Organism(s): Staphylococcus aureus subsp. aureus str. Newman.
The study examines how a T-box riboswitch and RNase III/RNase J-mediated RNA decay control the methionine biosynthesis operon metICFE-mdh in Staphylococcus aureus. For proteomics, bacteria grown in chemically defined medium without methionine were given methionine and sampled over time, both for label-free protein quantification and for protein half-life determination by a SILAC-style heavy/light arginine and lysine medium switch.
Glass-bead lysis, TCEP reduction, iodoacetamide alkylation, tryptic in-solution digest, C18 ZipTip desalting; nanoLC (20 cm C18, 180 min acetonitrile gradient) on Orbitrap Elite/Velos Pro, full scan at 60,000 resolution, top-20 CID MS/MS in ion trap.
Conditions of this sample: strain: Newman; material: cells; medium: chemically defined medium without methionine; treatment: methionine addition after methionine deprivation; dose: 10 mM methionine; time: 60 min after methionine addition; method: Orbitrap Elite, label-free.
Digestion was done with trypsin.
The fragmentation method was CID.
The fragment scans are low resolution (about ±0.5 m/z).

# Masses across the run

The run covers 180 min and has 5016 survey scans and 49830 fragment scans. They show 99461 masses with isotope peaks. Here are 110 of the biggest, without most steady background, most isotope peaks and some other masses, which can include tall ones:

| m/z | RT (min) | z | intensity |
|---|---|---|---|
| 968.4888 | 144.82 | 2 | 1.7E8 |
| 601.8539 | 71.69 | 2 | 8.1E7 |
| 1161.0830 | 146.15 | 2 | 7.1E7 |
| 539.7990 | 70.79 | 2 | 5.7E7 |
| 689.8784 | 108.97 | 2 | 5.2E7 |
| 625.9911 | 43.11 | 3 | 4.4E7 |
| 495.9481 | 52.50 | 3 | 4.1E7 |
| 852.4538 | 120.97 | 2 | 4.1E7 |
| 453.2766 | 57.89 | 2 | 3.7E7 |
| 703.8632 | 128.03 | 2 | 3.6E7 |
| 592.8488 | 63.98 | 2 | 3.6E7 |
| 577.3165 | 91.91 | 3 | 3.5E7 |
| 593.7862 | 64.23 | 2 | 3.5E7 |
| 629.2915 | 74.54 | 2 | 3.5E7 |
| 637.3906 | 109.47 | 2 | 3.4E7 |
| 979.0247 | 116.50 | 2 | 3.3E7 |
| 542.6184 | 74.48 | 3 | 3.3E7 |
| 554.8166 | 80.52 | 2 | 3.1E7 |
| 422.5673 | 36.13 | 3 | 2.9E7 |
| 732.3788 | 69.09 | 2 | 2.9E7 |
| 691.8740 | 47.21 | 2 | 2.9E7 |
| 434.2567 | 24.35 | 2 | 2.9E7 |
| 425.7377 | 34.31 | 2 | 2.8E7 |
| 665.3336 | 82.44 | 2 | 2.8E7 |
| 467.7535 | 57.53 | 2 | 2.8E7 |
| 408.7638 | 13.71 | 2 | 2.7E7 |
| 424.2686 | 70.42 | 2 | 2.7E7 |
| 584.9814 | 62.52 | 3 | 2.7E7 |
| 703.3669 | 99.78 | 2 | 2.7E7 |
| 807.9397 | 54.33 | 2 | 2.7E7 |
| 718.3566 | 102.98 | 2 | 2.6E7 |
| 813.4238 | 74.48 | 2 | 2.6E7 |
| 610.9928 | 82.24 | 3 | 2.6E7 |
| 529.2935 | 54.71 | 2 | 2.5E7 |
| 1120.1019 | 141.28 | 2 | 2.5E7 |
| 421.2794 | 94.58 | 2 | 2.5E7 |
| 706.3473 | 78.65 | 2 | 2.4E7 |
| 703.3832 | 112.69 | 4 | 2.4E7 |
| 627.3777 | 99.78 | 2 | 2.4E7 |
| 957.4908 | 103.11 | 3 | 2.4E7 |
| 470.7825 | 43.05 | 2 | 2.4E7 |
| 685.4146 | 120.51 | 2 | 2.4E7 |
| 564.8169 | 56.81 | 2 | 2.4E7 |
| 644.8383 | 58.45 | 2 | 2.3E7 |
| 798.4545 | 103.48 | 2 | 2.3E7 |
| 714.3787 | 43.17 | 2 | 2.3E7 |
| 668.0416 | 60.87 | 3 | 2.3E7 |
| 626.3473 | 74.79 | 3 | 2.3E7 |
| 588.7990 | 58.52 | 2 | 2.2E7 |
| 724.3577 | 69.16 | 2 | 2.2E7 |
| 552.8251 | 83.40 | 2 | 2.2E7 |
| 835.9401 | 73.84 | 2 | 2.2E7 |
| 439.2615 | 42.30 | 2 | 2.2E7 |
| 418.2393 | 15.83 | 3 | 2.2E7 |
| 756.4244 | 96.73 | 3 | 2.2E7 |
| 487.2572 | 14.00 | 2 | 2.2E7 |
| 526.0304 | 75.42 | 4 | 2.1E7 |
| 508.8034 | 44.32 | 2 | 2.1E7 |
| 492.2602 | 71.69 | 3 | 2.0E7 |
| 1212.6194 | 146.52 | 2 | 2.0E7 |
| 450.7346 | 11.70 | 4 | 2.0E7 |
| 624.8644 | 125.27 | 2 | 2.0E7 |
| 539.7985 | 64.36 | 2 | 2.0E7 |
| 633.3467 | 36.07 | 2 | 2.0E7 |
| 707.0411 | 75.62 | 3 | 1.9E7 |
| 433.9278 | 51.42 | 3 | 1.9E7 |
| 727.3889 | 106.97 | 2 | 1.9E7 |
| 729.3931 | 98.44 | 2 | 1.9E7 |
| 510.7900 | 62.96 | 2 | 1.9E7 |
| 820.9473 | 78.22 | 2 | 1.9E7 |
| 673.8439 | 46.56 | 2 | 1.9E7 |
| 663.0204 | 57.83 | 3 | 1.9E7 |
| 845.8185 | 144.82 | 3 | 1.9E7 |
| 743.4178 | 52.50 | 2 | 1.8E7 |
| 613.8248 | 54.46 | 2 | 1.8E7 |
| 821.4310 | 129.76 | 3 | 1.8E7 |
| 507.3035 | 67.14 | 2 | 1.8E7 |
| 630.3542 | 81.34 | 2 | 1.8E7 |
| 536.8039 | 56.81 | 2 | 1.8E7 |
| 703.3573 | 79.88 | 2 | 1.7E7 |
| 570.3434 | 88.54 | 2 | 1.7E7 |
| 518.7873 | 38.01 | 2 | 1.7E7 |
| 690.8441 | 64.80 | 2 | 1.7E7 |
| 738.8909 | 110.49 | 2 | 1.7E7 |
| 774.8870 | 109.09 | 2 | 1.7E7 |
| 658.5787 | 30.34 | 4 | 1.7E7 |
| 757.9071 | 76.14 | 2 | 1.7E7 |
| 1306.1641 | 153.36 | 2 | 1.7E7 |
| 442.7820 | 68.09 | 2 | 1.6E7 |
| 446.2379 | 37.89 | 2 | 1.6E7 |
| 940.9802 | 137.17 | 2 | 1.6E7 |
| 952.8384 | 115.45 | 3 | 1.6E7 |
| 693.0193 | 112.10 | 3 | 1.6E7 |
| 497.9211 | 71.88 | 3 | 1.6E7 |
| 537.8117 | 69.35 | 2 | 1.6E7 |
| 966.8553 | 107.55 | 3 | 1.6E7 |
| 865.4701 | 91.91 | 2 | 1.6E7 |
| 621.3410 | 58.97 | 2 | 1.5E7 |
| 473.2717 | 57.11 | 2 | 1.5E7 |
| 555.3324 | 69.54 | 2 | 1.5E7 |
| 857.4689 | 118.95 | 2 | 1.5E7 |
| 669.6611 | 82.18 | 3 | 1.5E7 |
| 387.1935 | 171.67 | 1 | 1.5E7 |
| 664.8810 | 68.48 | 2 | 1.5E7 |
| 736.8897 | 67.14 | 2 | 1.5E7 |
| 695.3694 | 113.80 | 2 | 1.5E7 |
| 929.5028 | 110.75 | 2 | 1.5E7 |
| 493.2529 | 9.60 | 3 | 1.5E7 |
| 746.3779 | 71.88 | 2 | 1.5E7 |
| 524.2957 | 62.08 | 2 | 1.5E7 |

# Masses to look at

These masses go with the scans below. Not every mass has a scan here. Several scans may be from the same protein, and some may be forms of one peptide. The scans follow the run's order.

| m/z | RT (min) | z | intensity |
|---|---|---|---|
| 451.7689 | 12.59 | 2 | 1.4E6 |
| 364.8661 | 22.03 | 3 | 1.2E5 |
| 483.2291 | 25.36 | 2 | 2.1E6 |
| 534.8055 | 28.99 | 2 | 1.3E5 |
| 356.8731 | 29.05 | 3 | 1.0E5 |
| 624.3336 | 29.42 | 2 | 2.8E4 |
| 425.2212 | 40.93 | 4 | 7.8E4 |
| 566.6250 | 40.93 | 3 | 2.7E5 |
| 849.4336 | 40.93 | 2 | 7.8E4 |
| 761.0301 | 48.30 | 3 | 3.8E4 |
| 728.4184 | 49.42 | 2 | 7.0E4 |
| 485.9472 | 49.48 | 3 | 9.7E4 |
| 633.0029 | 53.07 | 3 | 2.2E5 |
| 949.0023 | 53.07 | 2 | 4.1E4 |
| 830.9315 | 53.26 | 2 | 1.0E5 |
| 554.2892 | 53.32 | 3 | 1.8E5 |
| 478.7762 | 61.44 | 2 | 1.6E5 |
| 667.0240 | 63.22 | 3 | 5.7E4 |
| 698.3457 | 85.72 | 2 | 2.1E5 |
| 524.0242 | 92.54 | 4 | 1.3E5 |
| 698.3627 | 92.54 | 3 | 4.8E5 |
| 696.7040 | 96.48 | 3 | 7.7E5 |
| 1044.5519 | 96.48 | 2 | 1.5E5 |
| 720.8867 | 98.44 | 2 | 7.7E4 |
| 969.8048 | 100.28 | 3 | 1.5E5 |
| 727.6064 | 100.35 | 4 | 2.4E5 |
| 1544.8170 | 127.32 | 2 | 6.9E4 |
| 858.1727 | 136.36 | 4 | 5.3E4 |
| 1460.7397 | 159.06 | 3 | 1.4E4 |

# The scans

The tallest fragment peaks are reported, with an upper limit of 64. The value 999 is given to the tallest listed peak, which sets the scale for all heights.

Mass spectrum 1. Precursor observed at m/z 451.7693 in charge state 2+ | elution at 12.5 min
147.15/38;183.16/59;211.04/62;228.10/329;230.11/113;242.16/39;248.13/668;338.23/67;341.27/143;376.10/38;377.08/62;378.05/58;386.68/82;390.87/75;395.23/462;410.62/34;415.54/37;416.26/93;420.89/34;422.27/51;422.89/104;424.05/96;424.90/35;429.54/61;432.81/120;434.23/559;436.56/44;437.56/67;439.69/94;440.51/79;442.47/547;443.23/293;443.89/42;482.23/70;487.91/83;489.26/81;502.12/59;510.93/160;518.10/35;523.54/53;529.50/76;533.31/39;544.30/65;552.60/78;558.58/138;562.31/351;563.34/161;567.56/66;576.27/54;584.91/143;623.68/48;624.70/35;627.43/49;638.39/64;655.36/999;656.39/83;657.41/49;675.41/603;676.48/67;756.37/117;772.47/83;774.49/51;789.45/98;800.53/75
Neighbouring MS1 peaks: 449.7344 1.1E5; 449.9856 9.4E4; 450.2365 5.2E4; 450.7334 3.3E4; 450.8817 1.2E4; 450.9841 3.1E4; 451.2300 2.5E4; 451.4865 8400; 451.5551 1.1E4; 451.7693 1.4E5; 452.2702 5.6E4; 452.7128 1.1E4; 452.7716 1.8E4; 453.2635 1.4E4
Peak assignments: 147.15 = y1 +K, 248.13 = y2 +T, 434.23 = y4 +GE, 562.31 = y5 +K, 675.41 = y6 +L, 338.23 = y6++, 789.45 = y7 +N, 395.23 = y7++, 228.10 = b2 +LN, 341.27 = b3 +L, 655.36 = b6 +KGE, 756.37 = b7 +T, 230.11 = y2-H2O, 416.26 = y4-H2O, 544.30 = y5-H2O, 772.47 = y7-NH3, 211.04 = b2-NH3, 638.39 = b6-NH3, 442.47 = prec-H2O++, 563.34 = y5 M+1, 656.39 = b6 M+1, 676.48 = y6 M+1
ID: LNLKGETK [high, 99%]

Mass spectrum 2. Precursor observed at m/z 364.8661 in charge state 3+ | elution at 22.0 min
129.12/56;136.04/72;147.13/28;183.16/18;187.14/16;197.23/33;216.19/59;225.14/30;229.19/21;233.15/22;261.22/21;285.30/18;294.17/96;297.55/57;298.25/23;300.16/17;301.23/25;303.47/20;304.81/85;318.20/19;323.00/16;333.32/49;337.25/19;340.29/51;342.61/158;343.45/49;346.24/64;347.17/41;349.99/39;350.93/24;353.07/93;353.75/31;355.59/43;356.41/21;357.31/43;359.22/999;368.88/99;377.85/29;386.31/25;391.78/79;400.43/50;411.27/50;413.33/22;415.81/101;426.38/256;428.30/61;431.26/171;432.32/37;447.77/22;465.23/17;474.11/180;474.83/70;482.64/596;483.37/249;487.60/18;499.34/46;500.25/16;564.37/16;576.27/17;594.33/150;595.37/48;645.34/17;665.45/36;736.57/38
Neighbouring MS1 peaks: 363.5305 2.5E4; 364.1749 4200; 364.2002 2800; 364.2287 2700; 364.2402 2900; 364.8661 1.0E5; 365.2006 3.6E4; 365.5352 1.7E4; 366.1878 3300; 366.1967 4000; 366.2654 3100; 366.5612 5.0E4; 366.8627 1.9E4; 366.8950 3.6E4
Peak assignments: 147.13 = y1 +K, 294.17 = y2 +F, 431.26 = y3 +H, 594.33 = y4 +Y, 665.45 = y5 +A, 333.32 = y5++, 368.88 = y6++ +A, 426.38 = y7++ +D, 482.64 = y8++ +L, 357.31 = b3 +KLD, 428.30 = b4 +A, 499.34 = b5 +A, 474.11 = b8++ or y8-H2O++, 359.22 = prec-H2O+++, 136.04 = Imm-Y, 432.32 = y3 M+1, 500.25 = b5 M+1, 595.37 = y4 M+1
ID: KLDAAYHFK [high, 99%]

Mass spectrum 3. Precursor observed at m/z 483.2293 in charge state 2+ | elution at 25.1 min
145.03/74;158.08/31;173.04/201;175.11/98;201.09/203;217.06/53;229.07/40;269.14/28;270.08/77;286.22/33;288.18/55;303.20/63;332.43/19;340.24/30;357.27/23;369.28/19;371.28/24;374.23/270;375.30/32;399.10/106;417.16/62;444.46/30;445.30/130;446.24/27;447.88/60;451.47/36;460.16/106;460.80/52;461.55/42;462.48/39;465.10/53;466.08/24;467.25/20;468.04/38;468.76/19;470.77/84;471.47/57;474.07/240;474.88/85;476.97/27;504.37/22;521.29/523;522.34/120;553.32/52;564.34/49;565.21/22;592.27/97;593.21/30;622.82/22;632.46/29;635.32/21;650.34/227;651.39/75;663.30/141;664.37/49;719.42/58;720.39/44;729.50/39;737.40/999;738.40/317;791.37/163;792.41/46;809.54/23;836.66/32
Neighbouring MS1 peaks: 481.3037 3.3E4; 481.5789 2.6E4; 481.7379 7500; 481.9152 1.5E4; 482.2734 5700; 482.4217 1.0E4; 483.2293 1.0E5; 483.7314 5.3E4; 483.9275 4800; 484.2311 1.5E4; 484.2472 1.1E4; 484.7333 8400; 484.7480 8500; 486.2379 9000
Peak assignments: none
ID: no peptide assigned

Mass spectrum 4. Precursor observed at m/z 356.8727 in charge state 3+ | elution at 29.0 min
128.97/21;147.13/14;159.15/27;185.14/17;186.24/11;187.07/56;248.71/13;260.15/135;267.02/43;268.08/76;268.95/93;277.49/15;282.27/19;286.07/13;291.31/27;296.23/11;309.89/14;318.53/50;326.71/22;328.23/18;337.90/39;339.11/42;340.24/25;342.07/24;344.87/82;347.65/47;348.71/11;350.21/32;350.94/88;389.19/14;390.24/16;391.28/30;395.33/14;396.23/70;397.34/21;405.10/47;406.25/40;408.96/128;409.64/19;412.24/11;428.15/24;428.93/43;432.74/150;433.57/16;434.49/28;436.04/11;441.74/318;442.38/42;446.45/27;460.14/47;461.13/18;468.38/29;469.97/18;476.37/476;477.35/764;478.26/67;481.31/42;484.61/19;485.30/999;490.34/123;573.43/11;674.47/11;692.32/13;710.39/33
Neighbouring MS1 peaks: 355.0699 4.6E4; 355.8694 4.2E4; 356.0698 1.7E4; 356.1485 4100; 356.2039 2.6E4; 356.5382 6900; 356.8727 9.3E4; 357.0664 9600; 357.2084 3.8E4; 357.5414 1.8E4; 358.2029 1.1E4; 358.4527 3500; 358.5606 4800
Peak assignments: 260.15 = y2 +LK, 460.14 = y4 +AE, 337.90 = y6++ +TL, 441.74 = y8++ +AH, 485.30 = y9++ +S, 187.07 = b2 +VS, 432.74 = y8-H2O++, 476.37 = y9-H2O++, 159.15 = a2, 350.94 = prec-H2O+++, 461.13 = y4 M+1
ID: VSAHTLAELK [high, 99%]

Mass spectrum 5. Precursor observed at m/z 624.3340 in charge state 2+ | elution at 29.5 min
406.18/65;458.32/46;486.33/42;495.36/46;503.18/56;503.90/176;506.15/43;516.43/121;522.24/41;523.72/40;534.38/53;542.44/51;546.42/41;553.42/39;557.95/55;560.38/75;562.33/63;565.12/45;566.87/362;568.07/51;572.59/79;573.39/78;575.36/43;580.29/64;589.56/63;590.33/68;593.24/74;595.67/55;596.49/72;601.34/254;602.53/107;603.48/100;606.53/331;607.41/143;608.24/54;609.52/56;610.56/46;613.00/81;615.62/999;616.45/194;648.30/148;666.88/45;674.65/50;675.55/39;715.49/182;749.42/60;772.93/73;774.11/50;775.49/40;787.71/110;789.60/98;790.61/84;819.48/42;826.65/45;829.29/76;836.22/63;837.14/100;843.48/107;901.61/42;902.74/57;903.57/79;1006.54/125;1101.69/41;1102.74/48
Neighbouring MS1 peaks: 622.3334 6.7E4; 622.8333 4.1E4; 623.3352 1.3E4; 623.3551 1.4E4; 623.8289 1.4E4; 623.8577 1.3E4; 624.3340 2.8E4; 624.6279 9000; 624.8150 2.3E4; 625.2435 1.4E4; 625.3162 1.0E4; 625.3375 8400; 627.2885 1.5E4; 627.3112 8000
Peak assignments: none
ID: none found

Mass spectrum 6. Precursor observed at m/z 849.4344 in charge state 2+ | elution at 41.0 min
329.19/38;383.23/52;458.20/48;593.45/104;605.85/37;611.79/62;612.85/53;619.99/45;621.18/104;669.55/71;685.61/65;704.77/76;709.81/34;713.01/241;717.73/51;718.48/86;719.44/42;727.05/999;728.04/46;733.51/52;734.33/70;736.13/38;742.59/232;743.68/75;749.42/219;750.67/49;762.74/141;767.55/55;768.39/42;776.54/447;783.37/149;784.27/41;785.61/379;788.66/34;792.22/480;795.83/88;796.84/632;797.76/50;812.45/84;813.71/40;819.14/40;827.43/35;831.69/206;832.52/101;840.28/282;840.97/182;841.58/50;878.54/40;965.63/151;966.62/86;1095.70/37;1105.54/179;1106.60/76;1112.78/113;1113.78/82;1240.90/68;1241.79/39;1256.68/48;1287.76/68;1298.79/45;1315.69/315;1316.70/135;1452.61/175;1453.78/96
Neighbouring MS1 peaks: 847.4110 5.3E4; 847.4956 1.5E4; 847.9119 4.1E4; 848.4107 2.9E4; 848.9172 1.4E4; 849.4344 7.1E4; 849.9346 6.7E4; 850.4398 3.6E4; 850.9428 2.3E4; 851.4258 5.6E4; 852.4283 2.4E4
Peak assignments: 383.23 = y3 +HVK, 593.45 = y5 +PI, 749.42 = y6 +R, 878.54 = y7 +E, 965.63 = y8 +S, 1112.78 = y9 +F, 621.18 = y10++ +Q, 685.61 = y11++ +E, 742.59 = y12++ +N, 792.22 = y13++ +V, 329.19 = b3 +DVN, 458.20 = b4 +E, 1105.54 = b9, 1315.69 = b11 +PI, 1452.61 = b12 +H, 727.05 = b12++, 776.54 = b13++ +V, 1095.70 = y9-NH3, 1298.79 = b11-NH3, 1287.76 = a11, 840.28 = prec-H2O++, 966.62 = y8 M+1, 1106.60 = b9 M+1, 1113.78 = y9 M+1, 1316.70 = b11 M+1, 1453.78 = b12 M+1
ID: DVNEQFSERPIHVK [high, 99%]

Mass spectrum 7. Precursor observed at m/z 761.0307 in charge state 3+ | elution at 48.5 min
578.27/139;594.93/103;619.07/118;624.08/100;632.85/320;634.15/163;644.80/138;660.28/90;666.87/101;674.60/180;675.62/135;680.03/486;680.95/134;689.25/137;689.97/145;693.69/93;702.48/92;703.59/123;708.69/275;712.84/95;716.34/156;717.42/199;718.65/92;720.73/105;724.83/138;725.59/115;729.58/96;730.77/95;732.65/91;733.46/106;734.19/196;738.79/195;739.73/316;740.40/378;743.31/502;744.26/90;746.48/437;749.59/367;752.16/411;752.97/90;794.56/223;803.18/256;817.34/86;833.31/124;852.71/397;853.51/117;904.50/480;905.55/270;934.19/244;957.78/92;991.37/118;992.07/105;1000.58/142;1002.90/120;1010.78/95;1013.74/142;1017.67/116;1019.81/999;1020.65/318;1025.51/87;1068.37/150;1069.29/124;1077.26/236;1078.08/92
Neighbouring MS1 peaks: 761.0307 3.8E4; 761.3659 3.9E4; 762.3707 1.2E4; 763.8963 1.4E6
Peak assignments: 833.31 = y7, 904.50 = y8 +A, 1017.67 = y9 +I, 703.59 = y12++ +HNH, 803.18 = y14++ +QA, 852.71 = y15++ +V, 934.19 = y16++ +Y, 1019.81 = y18++ +GN, 680.03 = y18+++, 1077.26 = y19++ +D, 632.85 = b11++, 724.83 = b13++ +IA, 578.27 = b5 or y10++, 905.55 = y8 M+1
ID: [+57.0215]-ADGNYVQAHNHIAALNEQMK [medium, 70%] / AD[+57.0215]GNYVQAHNHIAALNEQMK [very low, 10%] / another sequence or form [very low, 20%]
Localization is not certain.

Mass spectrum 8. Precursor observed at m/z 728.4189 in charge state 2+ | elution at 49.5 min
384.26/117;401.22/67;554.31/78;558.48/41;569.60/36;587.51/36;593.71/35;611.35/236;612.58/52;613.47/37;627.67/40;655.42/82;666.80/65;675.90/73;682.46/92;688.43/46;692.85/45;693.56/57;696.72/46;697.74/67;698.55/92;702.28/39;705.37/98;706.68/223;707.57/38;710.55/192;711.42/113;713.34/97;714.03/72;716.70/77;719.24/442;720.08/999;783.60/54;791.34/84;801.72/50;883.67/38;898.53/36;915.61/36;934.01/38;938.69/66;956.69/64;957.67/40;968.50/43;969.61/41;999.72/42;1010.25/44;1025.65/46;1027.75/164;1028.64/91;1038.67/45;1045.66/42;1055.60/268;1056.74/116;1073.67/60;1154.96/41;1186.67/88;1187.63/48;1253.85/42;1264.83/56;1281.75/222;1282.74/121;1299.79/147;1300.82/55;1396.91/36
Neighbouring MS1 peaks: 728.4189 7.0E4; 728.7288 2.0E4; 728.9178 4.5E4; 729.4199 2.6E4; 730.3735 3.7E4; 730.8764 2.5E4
Peak assignments: 401.22 = y3 +PER, 688.43 = y6 +TSV, 915.61 = y8 +NL, 1073.67 = y10 +AS, 1186.67 = y11 +L, 1299.79 = y12 +L, 655.42 = b6, 956.69 = b9 +LTS, 1055.60 = b10 +V, 1281.75 = b12 +PE, 384.26 = y3-NH3, 898.53 = y8-NH3, 938.69 = b9-H2O, 1038.67 = b10-NH3, 719.24 = prec-H2O++, 957.67 = b9 M+1, 1056.74 = b10 M+1, 1187.63 = y11 M+1, 1300.82 = y12 M+1
ID: RLLASNLTSVPER [high, 99%]

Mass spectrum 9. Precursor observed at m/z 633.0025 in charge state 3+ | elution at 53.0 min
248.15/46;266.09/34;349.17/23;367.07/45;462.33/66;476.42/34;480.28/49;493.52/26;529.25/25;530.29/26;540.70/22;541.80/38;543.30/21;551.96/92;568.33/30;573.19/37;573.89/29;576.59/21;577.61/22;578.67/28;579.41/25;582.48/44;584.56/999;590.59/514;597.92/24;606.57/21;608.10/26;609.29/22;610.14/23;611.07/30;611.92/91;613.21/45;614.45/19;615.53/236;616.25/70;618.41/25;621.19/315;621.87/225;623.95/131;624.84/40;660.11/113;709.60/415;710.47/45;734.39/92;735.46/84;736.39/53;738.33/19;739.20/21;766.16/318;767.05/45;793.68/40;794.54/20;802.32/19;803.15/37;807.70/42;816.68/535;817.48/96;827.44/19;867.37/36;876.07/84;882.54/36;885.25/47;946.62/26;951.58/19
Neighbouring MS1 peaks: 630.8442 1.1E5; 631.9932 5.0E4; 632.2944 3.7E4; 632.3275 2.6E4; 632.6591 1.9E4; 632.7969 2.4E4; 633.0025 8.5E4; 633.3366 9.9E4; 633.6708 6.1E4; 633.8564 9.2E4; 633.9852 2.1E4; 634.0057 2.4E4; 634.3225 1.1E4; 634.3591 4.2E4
Peak assignments: 621.19 = y5, 734.39 = y6 +L, 551.96 = y9++ +RPD, 660.11 = y11++ +TD, 709.60 = y12++ +V, 766.16 = y13++ +I, 816.68 = y14++ +T, 590.59 = y15+++ +H, 266.09 = b3 +GAH, 367.07 = b4 +T, 480.28 = b5 +I, 579.41 = b6 +V, 951.58 = b9 +TDR, 584.56 = b16+++, 876.07 = b16++ or y15-H2O++
ID: GAHTIVTDRPDLAQQFK [high, 99%]

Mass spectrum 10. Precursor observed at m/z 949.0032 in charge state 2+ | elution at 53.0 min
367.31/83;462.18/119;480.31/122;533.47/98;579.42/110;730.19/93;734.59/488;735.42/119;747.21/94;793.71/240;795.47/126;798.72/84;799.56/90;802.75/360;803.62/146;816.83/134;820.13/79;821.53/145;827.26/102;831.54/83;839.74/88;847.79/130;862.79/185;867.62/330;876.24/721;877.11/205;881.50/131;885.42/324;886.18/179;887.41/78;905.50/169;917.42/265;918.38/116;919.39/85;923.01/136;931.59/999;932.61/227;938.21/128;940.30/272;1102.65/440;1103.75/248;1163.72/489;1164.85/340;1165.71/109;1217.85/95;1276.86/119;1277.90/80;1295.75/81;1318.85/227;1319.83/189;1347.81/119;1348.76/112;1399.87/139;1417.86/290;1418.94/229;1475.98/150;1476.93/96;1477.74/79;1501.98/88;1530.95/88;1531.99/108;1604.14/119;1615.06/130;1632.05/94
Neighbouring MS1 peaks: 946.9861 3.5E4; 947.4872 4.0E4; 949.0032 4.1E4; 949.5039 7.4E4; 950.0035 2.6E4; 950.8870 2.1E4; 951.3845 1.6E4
The same neutral mass as scan 9, at another charge and at about the same time. Shared peaks include scan 9's b4, b5, b6, y6 and y14++.
Peak assignments: 734.59 = y6, 1102.65 = y9 +RPD, 1217.85 = y10 +D, 1318.85 = y11 +T, 1417.86 = y12 +V, 1530.95 = y13 +I, 1632.05 = y14 +T, 816.83 = y14++, 885.42 = y15++ +H, 367.31 = b4, 480.31 = b5 +I, 579.42 = b6 +V, 795.47 = b8 +TD, 1163.72 = b11 +RPD, 1276.86 = b12 +L, 1347.81 = b13 +A, 1475.98 = b14 +Q, 802.75 = b15++ +Q, 533.47 = y4-NH3, 831.54 = y7-H2O, 1399.87 = y12-H2O, 876.24 = b16++ or y15-H2O++, 940.30 = prec-H2O++, 735.42 = y6 M+1, 1103.75 = y9 M+1, 1164.85 = b11 M+1, 1277.90 = b12 M+1, 1319.83 = y11 M+1, 1348.76 = b13 M+1, 1418.94 = y12 M+1, 1476.93 = b14 M+1
ID: GAHTIVTDRPDLAQQFK [high, 99%]

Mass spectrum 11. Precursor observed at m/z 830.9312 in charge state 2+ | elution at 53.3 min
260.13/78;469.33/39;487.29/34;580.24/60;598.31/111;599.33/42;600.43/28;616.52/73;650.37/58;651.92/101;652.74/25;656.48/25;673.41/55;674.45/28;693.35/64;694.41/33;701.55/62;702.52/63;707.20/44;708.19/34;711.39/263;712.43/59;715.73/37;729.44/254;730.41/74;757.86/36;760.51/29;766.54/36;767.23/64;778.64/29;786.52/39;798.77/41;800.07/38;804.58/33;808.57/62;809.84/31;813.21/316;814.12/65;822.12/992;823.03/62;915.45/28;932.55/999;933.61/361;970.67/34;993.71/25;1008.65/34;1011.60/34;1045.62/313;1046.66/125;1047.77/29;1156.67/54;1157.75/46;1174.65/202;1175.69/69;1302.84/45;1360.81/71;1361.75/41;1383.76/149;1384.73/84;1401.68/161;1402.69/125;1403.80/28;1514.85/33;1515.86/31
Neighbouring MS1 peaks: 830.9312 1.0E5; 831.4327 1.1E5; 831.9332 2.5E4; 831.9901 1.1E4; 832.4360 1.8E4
Peak assignments: 260.13 = y2 +LK, 650.37 = y5 +FQD, 932.55 = y8 +PGQ, 1045.62 = y9 +L, 1174.65 = y10 +E, 1302.84 = y11 +K, 651.92 = y11++, 766.54 = y13++ +TQ, 487.29 = b4, 729.44 = b6 +EL, 1011.60 = b9 +PGQ, 1401.68 = b12 +FQD, 760.51 = y6-H2O, 915.45 = y8-NH3, 1156.67 = y10-H2O, 469.33 = b4-H2O, 598.31 = b5-H2O, 711.39 = b6-H2O, 808.57 = b7-H2O, 1383.76 = b12-H2O, 822.12 = prec-H2O++, 730.41 = b6 M+1, 933.61 = y8 M+1, 1046.66 = y9 M+1, 1157.75 = y10-H2O M+1, 1175.69 = y10 M+1, 1402.69 = b12 M+1
ID: ETQKELPGQFQDLK [high, 99%]

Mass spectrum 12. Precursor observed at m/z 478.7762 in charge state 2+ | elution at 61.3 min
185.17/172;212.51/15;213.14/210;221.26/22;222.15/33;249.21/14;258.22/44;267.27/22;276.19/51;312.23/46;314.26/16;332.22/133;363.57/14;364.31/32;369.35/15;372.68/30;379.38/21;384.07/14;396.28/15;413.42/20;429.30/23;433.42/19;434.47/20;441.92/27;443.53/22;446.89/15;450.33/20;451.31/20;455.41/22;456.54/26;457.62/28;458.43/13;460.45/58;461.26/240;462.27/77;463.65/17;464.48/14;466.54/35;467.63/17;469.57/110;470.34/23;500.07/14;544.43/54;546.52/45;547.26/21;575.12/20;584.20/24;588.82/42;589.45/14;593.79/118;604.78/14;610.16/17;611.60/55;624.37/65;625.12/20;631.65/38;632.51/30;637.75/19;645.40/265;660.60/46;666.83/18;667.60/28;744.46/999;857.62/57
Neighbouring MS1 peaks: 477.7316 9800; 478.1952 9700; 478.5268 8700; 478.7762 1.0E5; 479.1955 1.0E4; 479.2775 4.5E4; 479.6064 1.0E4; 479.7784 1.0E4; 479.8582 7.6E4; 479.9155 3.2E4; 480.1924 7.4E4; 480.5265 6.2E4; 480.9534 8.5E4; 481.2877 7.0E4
Peak assignments: 544.43 = y4, 645.40 = y5 +T, 744.46 = y6 +V, 857.62 = y7 +L, 213.14 = b2 +VL, 312.23 = b3 +V, 185.17 = a2, 469.57 = prec-H2O++
ID: VLVTSFYK [medium, 80%] / another sequence or form [very low, 20%]

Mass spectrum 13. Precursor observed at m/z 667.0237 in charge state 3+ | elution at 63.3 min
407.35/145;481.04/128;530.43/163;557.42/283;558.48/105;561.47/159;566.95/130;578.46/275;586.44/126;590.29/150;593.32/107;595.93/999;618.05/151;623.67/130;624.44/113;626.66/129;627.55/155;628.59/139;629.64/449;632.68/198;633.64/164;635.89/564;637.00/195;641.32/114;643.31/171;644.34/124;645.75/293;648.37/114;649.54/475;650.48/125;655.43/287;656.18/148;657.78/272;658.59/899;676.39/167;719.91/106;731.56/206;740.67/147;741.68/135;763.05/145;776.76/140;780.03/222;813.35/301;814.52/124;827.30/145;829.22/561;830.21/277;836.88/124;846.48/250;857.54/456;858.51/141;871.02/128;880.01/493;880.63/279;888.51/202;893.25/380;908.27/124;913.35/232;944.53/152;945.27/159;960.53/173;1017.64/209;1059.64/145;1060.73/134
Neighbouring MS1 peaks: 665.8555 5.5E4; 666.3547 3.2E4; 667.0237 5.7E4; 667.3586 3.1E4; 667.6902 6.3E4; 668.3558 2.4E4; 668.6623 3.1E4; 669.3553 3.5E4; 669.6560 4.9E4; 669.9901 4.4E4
Peak assignments: 561.47 = y5, 676.39 = y6 +D, 813.35 = y7 +H, 960.53 = y8 +F, 481.04 = y8++, 1059.64 = y9 +V, 530.43 = y9++, 643.31 = y11++ +LI, 829.22 = y14++ +DQQ, 893.25 = y15++ +K, 595.93 = y15+++, 629.64 = y16+++ +T, 586.44 = b5, 719.91 = b12++, 814.52 = y7 M+1
ID: LTKDQQLIVFHDATVDR [high, 99%]

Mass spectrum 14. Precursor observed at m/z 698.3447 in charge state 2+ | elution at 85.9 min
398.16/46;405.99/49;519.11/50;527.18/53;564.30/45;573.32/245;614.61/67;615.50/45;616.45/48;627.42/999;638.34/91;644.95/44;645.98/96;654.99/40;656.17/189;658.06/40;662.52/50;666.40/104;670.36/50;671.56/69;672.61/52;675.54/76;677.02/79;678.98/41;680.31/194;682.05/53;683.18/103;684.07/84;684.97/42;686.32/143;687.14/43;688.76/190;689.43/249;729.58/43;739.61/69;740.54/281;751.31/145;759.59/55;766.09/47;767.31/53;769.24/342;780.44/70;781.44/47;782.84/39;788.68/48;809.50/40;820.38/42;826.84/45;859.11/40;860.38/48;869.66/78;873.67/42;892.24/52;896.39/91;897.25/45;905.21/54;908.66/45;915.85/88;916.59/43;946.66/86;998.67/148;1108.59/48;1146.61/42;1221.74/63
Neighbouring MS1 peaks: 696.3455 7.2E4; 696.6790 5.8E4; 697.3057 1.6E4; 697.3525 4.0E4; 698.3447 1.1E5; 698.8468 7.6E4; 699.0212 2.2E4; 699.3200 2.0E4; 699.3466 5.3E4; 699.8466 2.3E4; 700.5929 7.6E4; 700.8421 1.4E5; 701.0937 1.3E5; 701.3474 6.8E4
Peak assignments: 627.42 = y5, 740.54 = y6 +I, 869.66 = y7 +E, 998.67 = y8 +E, 573.32 = y9++ +M[+15.9949], 398.16 = b3 +SYM[+15.9949], 527.18 = b4 +E, 656.17 = b5 +E, 769.24 = b6 +I, 1108.59 = b9 +PEL, 1221.74 = b10 +I, 645.98 = y10-H2O++, 638.34 = b5-H2O, 751.31 = b6-H2O, 689.43 = prec-H2O++
ID: SYM[+15.9949]EEIPELIR [high, 99%]

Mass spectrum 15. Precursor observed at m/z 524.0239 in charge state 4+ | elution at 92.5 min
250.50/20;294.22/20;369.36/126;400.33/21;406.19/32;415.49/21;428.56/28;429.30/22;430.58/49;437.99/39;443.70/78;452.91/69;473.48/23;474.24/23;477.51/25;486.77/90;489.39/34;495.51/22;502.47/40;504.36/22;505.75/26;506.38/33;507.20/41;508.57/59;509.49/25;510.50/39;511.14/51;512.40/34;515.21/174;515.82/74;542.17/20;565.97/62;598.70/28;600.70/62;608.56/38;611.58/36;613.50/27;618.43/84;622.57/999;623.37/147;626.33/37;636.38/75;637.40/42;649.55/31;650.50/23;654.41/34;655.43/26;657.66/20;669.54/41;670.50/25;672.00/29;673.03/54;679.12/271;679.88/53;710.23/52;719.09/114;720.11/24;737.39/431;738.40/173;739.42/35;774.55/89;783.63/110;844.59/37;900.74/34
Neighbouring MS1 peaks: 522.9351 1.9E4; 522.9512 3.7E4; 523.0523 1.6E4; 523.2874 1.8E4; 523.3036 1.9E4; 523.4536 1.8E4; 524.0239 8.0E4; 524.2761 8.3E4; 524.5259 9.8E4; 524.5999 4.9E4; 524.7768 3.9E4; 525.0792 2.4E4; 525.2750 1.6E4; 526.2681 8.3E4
Peak assignments: 294.22 = y2 +FK, 636.38 = y5 +DNL, 737.39 = y6 +T, 369.36 = y6++, 719.09 = y12++, 783.63 = y13++ +E, 429.30 = b4, 622.57 = b11++, 679.12 = b12++ +I, 486.77 = b13+++ +T, 618.43 = y5-H2O, 774.55 = y13-H2O++, 738.40 = y6 M+1
ID: AKNDVEETKDIITDNLFK [high, 99%]

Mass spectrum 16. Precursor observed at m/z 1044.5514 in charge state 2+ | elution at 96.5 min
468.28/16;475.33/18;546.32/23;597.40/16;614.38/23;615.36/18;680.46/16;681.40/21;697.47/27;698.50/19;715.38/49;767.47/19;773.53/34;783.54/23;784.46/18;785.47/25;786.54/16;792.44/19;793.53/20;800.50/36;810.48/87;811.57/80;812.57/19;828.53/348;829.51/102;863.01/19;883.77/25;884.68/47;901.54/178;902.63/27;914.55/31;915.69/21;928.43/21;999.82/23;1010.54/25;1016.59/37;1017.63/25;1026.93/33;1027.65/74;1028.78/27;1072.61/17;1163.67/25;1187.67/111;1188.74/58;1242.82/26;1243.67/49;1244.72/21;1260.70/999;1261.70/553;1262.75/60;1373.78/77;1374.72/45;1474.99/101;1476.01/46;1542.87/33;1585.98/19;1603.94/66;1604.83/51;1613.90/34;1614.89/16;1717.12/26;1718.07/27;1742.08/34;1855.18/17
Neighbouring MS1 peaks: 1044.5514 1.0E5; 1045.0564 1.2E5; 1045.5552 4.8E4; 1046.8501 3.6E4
Peak assignments: 475.33 = y4, 546.32 = y5 +A, 773.53 = y7 +NL, 901.54 = y8 +Q, 1016.59 = y9 +D, 1163.67 = y10 +F, 1260.70 = y11 +P, 1373.78 = y12 +L, 1474.99 = y13 +T, 1603.94 = y14 +E, 1717.12 = y15 +I, 614.38 = b5, 715.38 = b6 +T, 828.53 = b7 +L, 1072.61 = b9 +PF, 1187.67 = b10 +D, 1542.87 = b13 +QNL, 1613.90 = b14 +A, 1742.08 = b15 +Q, 884.68 = y8-NH3, 1242.82 = y11-H2O, 1243.67 = y11-NH3, 793.53 = y14-H2O++, 914.55 = y16-H2O++, 468.28 = b4-NH3, 597.40 = b5-NH3, 697.47 = b6-H2O, 810.48 = b7-H2O, 800.50 = a7, 829.51 = b7 M+1, 902.63 = y8 M+1, 1017.63 = y9 M+1, 1188.74 = b10 M+1, 1244.72 = y11-NH3 M+1, 1261.70 = y11 M+1, 1374.72 = y12 M+1, 1476.01 = y13 M+1, 1604.83 = y14 M+1, 1614.89 = b14 M+1, 1718.07 = y15 M+1
ID: KNEIETLPFDQNLAQLSK [high, 99%]

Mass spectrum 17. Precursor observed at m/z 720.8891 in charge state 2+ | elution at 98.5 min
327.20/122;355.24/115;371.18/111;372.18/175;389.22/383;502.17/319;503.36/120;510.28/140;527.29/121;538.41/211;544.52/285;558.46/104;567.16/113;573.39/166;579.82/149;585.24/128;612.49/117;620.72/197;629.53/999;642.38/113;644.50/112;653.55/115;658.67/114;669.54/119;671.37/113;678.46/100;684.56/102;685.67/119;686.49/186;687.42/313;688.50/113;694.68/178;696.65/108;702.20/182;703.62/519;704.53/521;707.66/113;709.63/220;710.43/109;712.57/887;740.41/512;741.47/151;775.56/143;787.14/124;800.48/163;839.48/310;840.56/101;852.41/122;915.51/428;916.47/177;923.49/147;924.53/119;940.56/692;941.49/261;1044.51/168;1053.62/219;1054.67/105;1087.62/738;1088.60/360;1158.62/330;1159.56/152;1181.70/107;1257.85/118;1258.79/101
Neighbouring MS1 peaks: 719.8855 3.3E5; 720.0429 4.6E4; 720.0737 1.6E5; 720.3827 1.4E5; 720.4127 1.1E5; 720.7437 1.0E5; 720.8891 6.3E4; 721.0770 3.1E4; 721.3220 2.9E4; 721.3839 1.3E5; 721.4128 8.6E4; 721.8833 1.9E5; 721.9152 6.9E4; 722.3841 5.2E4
Peak assignments: none
ID: unidentified

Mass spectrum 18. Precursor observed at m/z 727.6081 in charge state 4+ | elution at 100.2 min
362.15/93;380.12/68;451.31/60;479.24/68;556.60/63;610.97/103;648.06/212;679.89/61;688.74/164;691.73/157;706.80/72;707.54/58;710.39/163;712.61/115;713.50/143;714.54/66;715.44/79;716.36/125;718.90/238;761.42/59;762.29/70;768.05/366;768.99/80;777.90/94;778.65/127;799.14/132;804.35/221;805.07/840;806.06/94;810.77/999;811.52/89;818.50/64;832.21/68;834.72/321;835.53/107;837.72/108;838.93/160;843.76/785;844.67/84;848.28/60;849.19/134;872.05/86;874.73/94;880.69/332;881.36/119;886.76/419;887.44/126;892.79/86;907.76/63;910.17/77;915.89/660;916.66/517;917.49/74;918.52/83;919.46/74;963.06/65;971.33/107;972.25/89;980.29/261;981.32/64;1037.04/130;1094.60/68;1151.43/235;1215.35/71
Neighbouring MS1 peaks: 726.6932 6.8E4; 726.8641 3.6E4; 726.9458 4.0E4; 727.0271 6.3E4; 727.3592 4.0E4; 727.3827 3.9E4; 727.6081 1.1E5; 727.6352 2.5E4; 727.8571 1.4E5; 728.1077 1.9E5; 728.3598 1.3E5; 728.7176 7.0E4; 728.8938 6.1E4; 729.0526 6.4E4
Peak assignments: 761.42 = y6, 713.50 = y12++, 777.90 = y13++ +E, 834.72 = y14++ +L, 915.89 = y15++ +Y, 980.29 = y16++ +Q, 1037.04 = y17++ +L, 691.73 = y17+++, 1151.43 = y19++ +DN, 768.05 = y19+++, 1215.35 = y20++ +Q, 810.77 = y20+++, 843.76 = y21+++ +V, 886.76 = y22+++ +E, 380.12 = b3 +YSE, 479.24 = b4 +V, 362.15 = b3-H2O, 451.31 = a4
ID: YSEVQDNLQYLEDHVTVINDKQEK [high, 99%]

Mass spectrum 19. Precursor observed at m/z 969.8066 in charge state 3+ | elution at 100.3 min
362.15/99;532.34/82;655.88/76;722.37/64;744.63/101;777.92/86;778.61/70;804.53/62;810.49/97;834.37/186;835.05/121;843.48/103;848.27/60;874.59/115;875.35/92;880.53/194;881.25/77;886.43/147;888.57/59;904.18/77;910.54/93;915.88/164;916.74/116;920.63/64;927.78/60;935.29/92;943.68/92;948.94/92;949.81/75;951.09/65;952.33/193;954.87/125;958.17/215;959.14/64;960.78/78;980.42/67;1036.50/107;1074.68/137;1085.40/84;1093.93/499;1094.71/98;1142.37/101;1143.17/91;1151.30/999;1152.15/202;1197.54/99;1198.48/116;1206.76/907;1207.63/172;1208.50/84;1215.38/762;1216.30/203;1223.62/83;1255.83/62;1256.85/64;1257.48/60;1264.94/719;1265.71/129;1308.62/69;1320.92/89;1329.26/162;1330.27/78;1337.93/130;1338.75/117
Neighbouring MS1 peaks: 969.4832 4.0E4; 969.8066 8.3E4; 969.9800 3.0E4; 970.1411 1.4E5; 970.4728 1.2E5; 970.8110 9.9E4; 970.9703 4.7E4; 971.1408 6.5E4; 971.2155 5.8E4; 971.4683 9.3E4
The same neutral mass as scan 18, in a different charge state and at about the same time. The peaks in common include scan 18's y13++, y14++, y19++, y20++, y20+++ and y21+++.
Peak assignments: 532.34 = y4, 874.59 = y7 +IND, 1074.68 = y9 +TV, 655.88 = y11++ +HV, 777.92 = y13++ +ED, 834.37 = y14++ +L, 1036.50 = y17++ +LQY, 1093.93 = y18++ +N, 1151.30 = y19++ +D, 1215.38 = y20++ +Q, 810.49 = y20+++, 1264.94 = y21++ +V, 843.48 = y21+++, 1329.26 = y22++ +E, 722.37 = b6, 1255.83 = y21-H2O++, 362.15 = b3-H2O, 1223.62 = b10-NH3, 915.88 = y15++ or y23+++
ID: YSEVQDNLQYLEDHVTVINDKQEK [high, 99%]

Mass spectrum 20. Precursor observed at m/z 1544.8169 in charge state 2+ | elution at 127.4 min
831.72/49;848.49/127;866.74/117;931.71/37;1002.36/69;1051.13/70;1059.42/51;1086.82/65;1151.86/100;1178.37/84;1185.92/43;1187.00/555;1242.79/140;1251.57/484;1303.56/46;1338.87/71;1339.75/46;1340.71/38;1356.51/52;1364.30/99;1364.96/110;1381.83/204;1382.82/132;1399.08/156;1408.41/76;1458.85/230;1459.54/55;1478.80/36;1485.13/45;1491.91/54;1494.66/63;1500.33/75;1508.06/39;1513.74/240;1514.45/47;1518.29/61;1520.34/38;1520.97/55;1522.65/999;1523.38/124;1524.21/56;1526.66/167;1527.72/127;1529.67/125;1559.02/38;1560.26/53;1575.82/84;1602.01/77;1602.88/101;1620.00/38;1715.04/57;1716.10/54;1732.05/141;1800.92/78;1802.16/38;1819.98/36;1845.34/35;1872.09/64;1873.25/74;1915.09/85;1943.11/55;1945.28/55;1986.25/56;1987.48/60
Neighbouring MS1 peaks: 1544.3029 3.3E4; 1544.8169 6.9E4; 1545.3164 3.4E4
Peak assignments: none
ID: unidentified

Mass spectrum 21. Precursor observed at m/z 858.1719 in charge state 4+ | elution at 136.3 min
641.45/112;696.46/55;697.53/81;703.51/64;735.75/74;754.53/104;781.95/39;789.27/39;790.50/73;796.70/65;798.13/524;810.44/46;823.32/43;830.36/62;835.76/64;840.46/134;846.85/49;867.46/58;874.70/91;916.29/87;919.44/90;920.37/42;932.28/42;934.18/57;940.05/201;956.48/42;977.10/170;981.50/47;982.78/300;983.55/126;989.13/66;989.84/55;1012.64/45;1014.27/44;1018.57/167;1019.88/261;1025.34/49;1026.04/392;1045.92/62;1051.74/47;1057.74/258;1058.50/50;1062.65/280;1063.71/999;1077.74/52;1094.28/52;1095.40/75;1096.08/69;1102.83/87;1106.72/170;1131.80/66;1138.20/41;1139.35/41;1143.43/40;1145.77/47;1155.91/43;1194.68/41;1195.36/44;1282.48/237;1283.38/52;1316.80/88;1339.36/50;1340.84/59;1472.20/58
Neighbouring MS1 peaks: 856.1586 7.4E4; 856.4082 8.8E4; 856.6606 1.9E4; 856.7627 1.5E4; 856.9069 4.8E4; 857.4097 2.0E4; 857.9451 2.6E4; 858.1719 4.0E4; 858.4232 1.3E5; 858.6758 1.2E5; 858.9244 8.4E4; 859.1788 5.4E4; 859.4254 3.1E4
Peak assignments: 641.45 = y5, 754.53 = y6 +I, 867.46 = y7 +L, 1145.77 = y9 +YD, 874.70 = y14++, 932.28 = y15++ +D, 989.13 = y16++ +N, 697.53 = y17+++ +I, 1102.83 = y18++ +N, 1138.20 = y19++ +A, 1194.68 = y20++ +L, 1340.84 = b12, 1077.74 = b19++, 1282.48 = b22++ +MYD, 1062.65 = b27+++, 982.78 = y8 or y25+++
ID: LELEEANDKLANINDKLDDMYDLIEHEVK [high, 99%]

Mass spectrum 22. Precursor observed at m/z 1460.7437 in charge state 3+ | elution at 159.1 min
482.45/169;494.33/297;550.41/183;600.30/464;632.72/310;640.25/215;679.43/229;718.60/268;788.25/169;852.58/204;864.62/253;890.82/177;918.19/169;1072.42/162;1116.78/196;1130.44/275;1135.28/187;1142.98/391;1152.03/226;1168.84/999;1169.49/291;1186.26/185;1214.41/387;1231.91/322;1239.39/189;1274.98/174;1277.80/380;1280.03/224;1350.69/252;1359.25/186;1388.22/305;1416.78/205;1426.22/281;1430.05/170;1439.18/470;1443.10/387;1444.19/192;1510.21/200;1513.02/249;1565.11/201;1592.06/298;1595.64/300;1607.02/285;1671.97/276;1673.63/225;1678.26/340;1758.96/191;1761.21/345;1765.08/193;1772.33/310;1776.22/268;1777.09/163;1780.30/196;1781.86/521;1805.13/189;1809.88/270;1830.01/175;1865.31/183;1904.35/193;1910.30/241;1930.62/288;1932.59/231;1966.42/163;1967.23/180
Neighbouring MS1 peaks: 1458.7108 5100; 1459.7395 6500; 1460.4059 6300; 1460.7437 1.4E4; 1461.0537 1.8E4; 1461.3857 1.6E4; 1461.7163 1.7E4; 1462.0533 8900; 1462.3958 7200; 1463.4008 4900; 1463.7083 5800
Peak assignments: none
ID: unidentified

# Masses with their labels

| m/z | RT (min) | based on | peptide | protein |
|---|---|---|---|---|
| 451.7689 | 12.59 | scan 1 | LNLKGETK | ezrA |
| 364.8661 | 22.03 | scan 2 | KLDAAYHFK | Uncharacterized protein (A0A0H3KFR4) |
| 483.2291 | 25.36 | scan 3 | unassigned | - |
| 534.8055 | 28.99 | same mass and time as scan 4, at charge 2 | VSAHTLAELK | Uncharacterized protein (A0A0H3KFR4) |
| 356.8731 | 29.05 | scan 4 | VSAHTLAELK | Uncharacterized protein (A0A0H3KFR4) |
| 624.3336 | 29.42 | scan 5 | unassigned | - |
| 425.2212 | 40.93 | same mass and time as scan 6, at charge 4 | DVNEQFSERPIHVK | ezrA |
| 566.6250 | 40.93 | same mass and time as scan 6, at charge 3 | DVNEQFSERPIHVK | ezrA |
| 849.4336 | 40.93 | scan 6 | DVNEQFSERPIHVK | ezrA |
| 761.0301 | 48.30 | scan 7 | [+57.0215]-ADGNYVQAHNHIAALNEQMK (uncertain) | ezrA, if the peptide is right |
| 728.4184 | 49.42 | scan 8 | RLLASNLTSVPER | ezrA |
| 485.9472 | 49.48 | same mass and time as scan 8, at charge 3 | RLLASNLTSVPER | ezrA |
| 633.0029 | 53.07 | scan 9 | GAHTIVTDRPDLAQQFK | Uncharacterized protein (A0A0H3KFR4) |
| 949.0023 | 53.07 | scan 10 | GAHTIVTDRPDLAQQFK | Uncharacterized protein (A0A0H3KFR4) |
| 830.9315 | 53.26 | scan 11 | ETQKELPGQFQDLK | ezrA |
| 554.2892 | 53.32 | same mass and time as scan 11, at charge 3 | ETQKELPGQFQDLK | ezrA |
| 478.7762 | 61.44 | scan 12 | VLVTSFYK (uncertain) | Uncharacterized protein (A0A0H3KFR4), if the peptide is right |
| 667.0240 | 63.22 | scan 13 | LTKDQQLIVFHDATVDR | Uncharacterized protein (A0A0H3KFR4) |
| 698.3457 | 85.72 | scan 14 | SYM[+15.9949]EEIPELIR | ezrA |
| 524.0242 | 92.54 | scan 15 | AKNDVEETKDIITDNLFK | ezrA |
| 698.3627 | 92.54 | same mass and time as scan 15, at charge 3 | AKNDVEETKDIITDNLFK | ezrA |
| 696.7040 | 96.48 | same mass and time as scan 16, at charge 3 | KNEIETLPFDQNLAQLSK | ezrA |
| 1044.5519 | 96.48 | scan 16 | KNEIETLPFDQNLAQLSK | ezrA |
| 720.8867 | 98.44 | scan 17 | unassigned | - |
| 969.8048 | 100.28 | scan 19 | YSEVQDNLQYLEDHVTVINDKQEK | ezrA |
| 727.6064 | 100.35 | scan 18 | YSEVQDNLQYLEDHVTVINDKQEK | ezrA |
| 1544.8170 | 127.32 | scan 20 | unassigned | - |
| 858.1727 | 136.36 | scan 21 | LELEEANDKLANINDKLDDMYDLIEHEVK | ezrA |
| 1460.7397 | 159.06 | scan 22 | unassigned | - |

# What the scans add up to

- Scans 1, 6, 8, 11, 14, 15, 16, 18, 19 and 21: 9 peptides of Septation ring formation regulator EzrA (ezrA, A6QHQ1). These scans cover residues 38-63, 212-236, 275-321, 378-401, 433-445 and 459-472 of its 564 residues. Scan 7 may belong here too.
- Scans 2, 4, 9, 10 and 13: 4 peptides of Uncharacterized protein (NWMN_0984, A0A0H3KFR4). These scans cover residues 83-99, 107-125 and 286-302 of its 308 residues. Scan 12 may belong here too.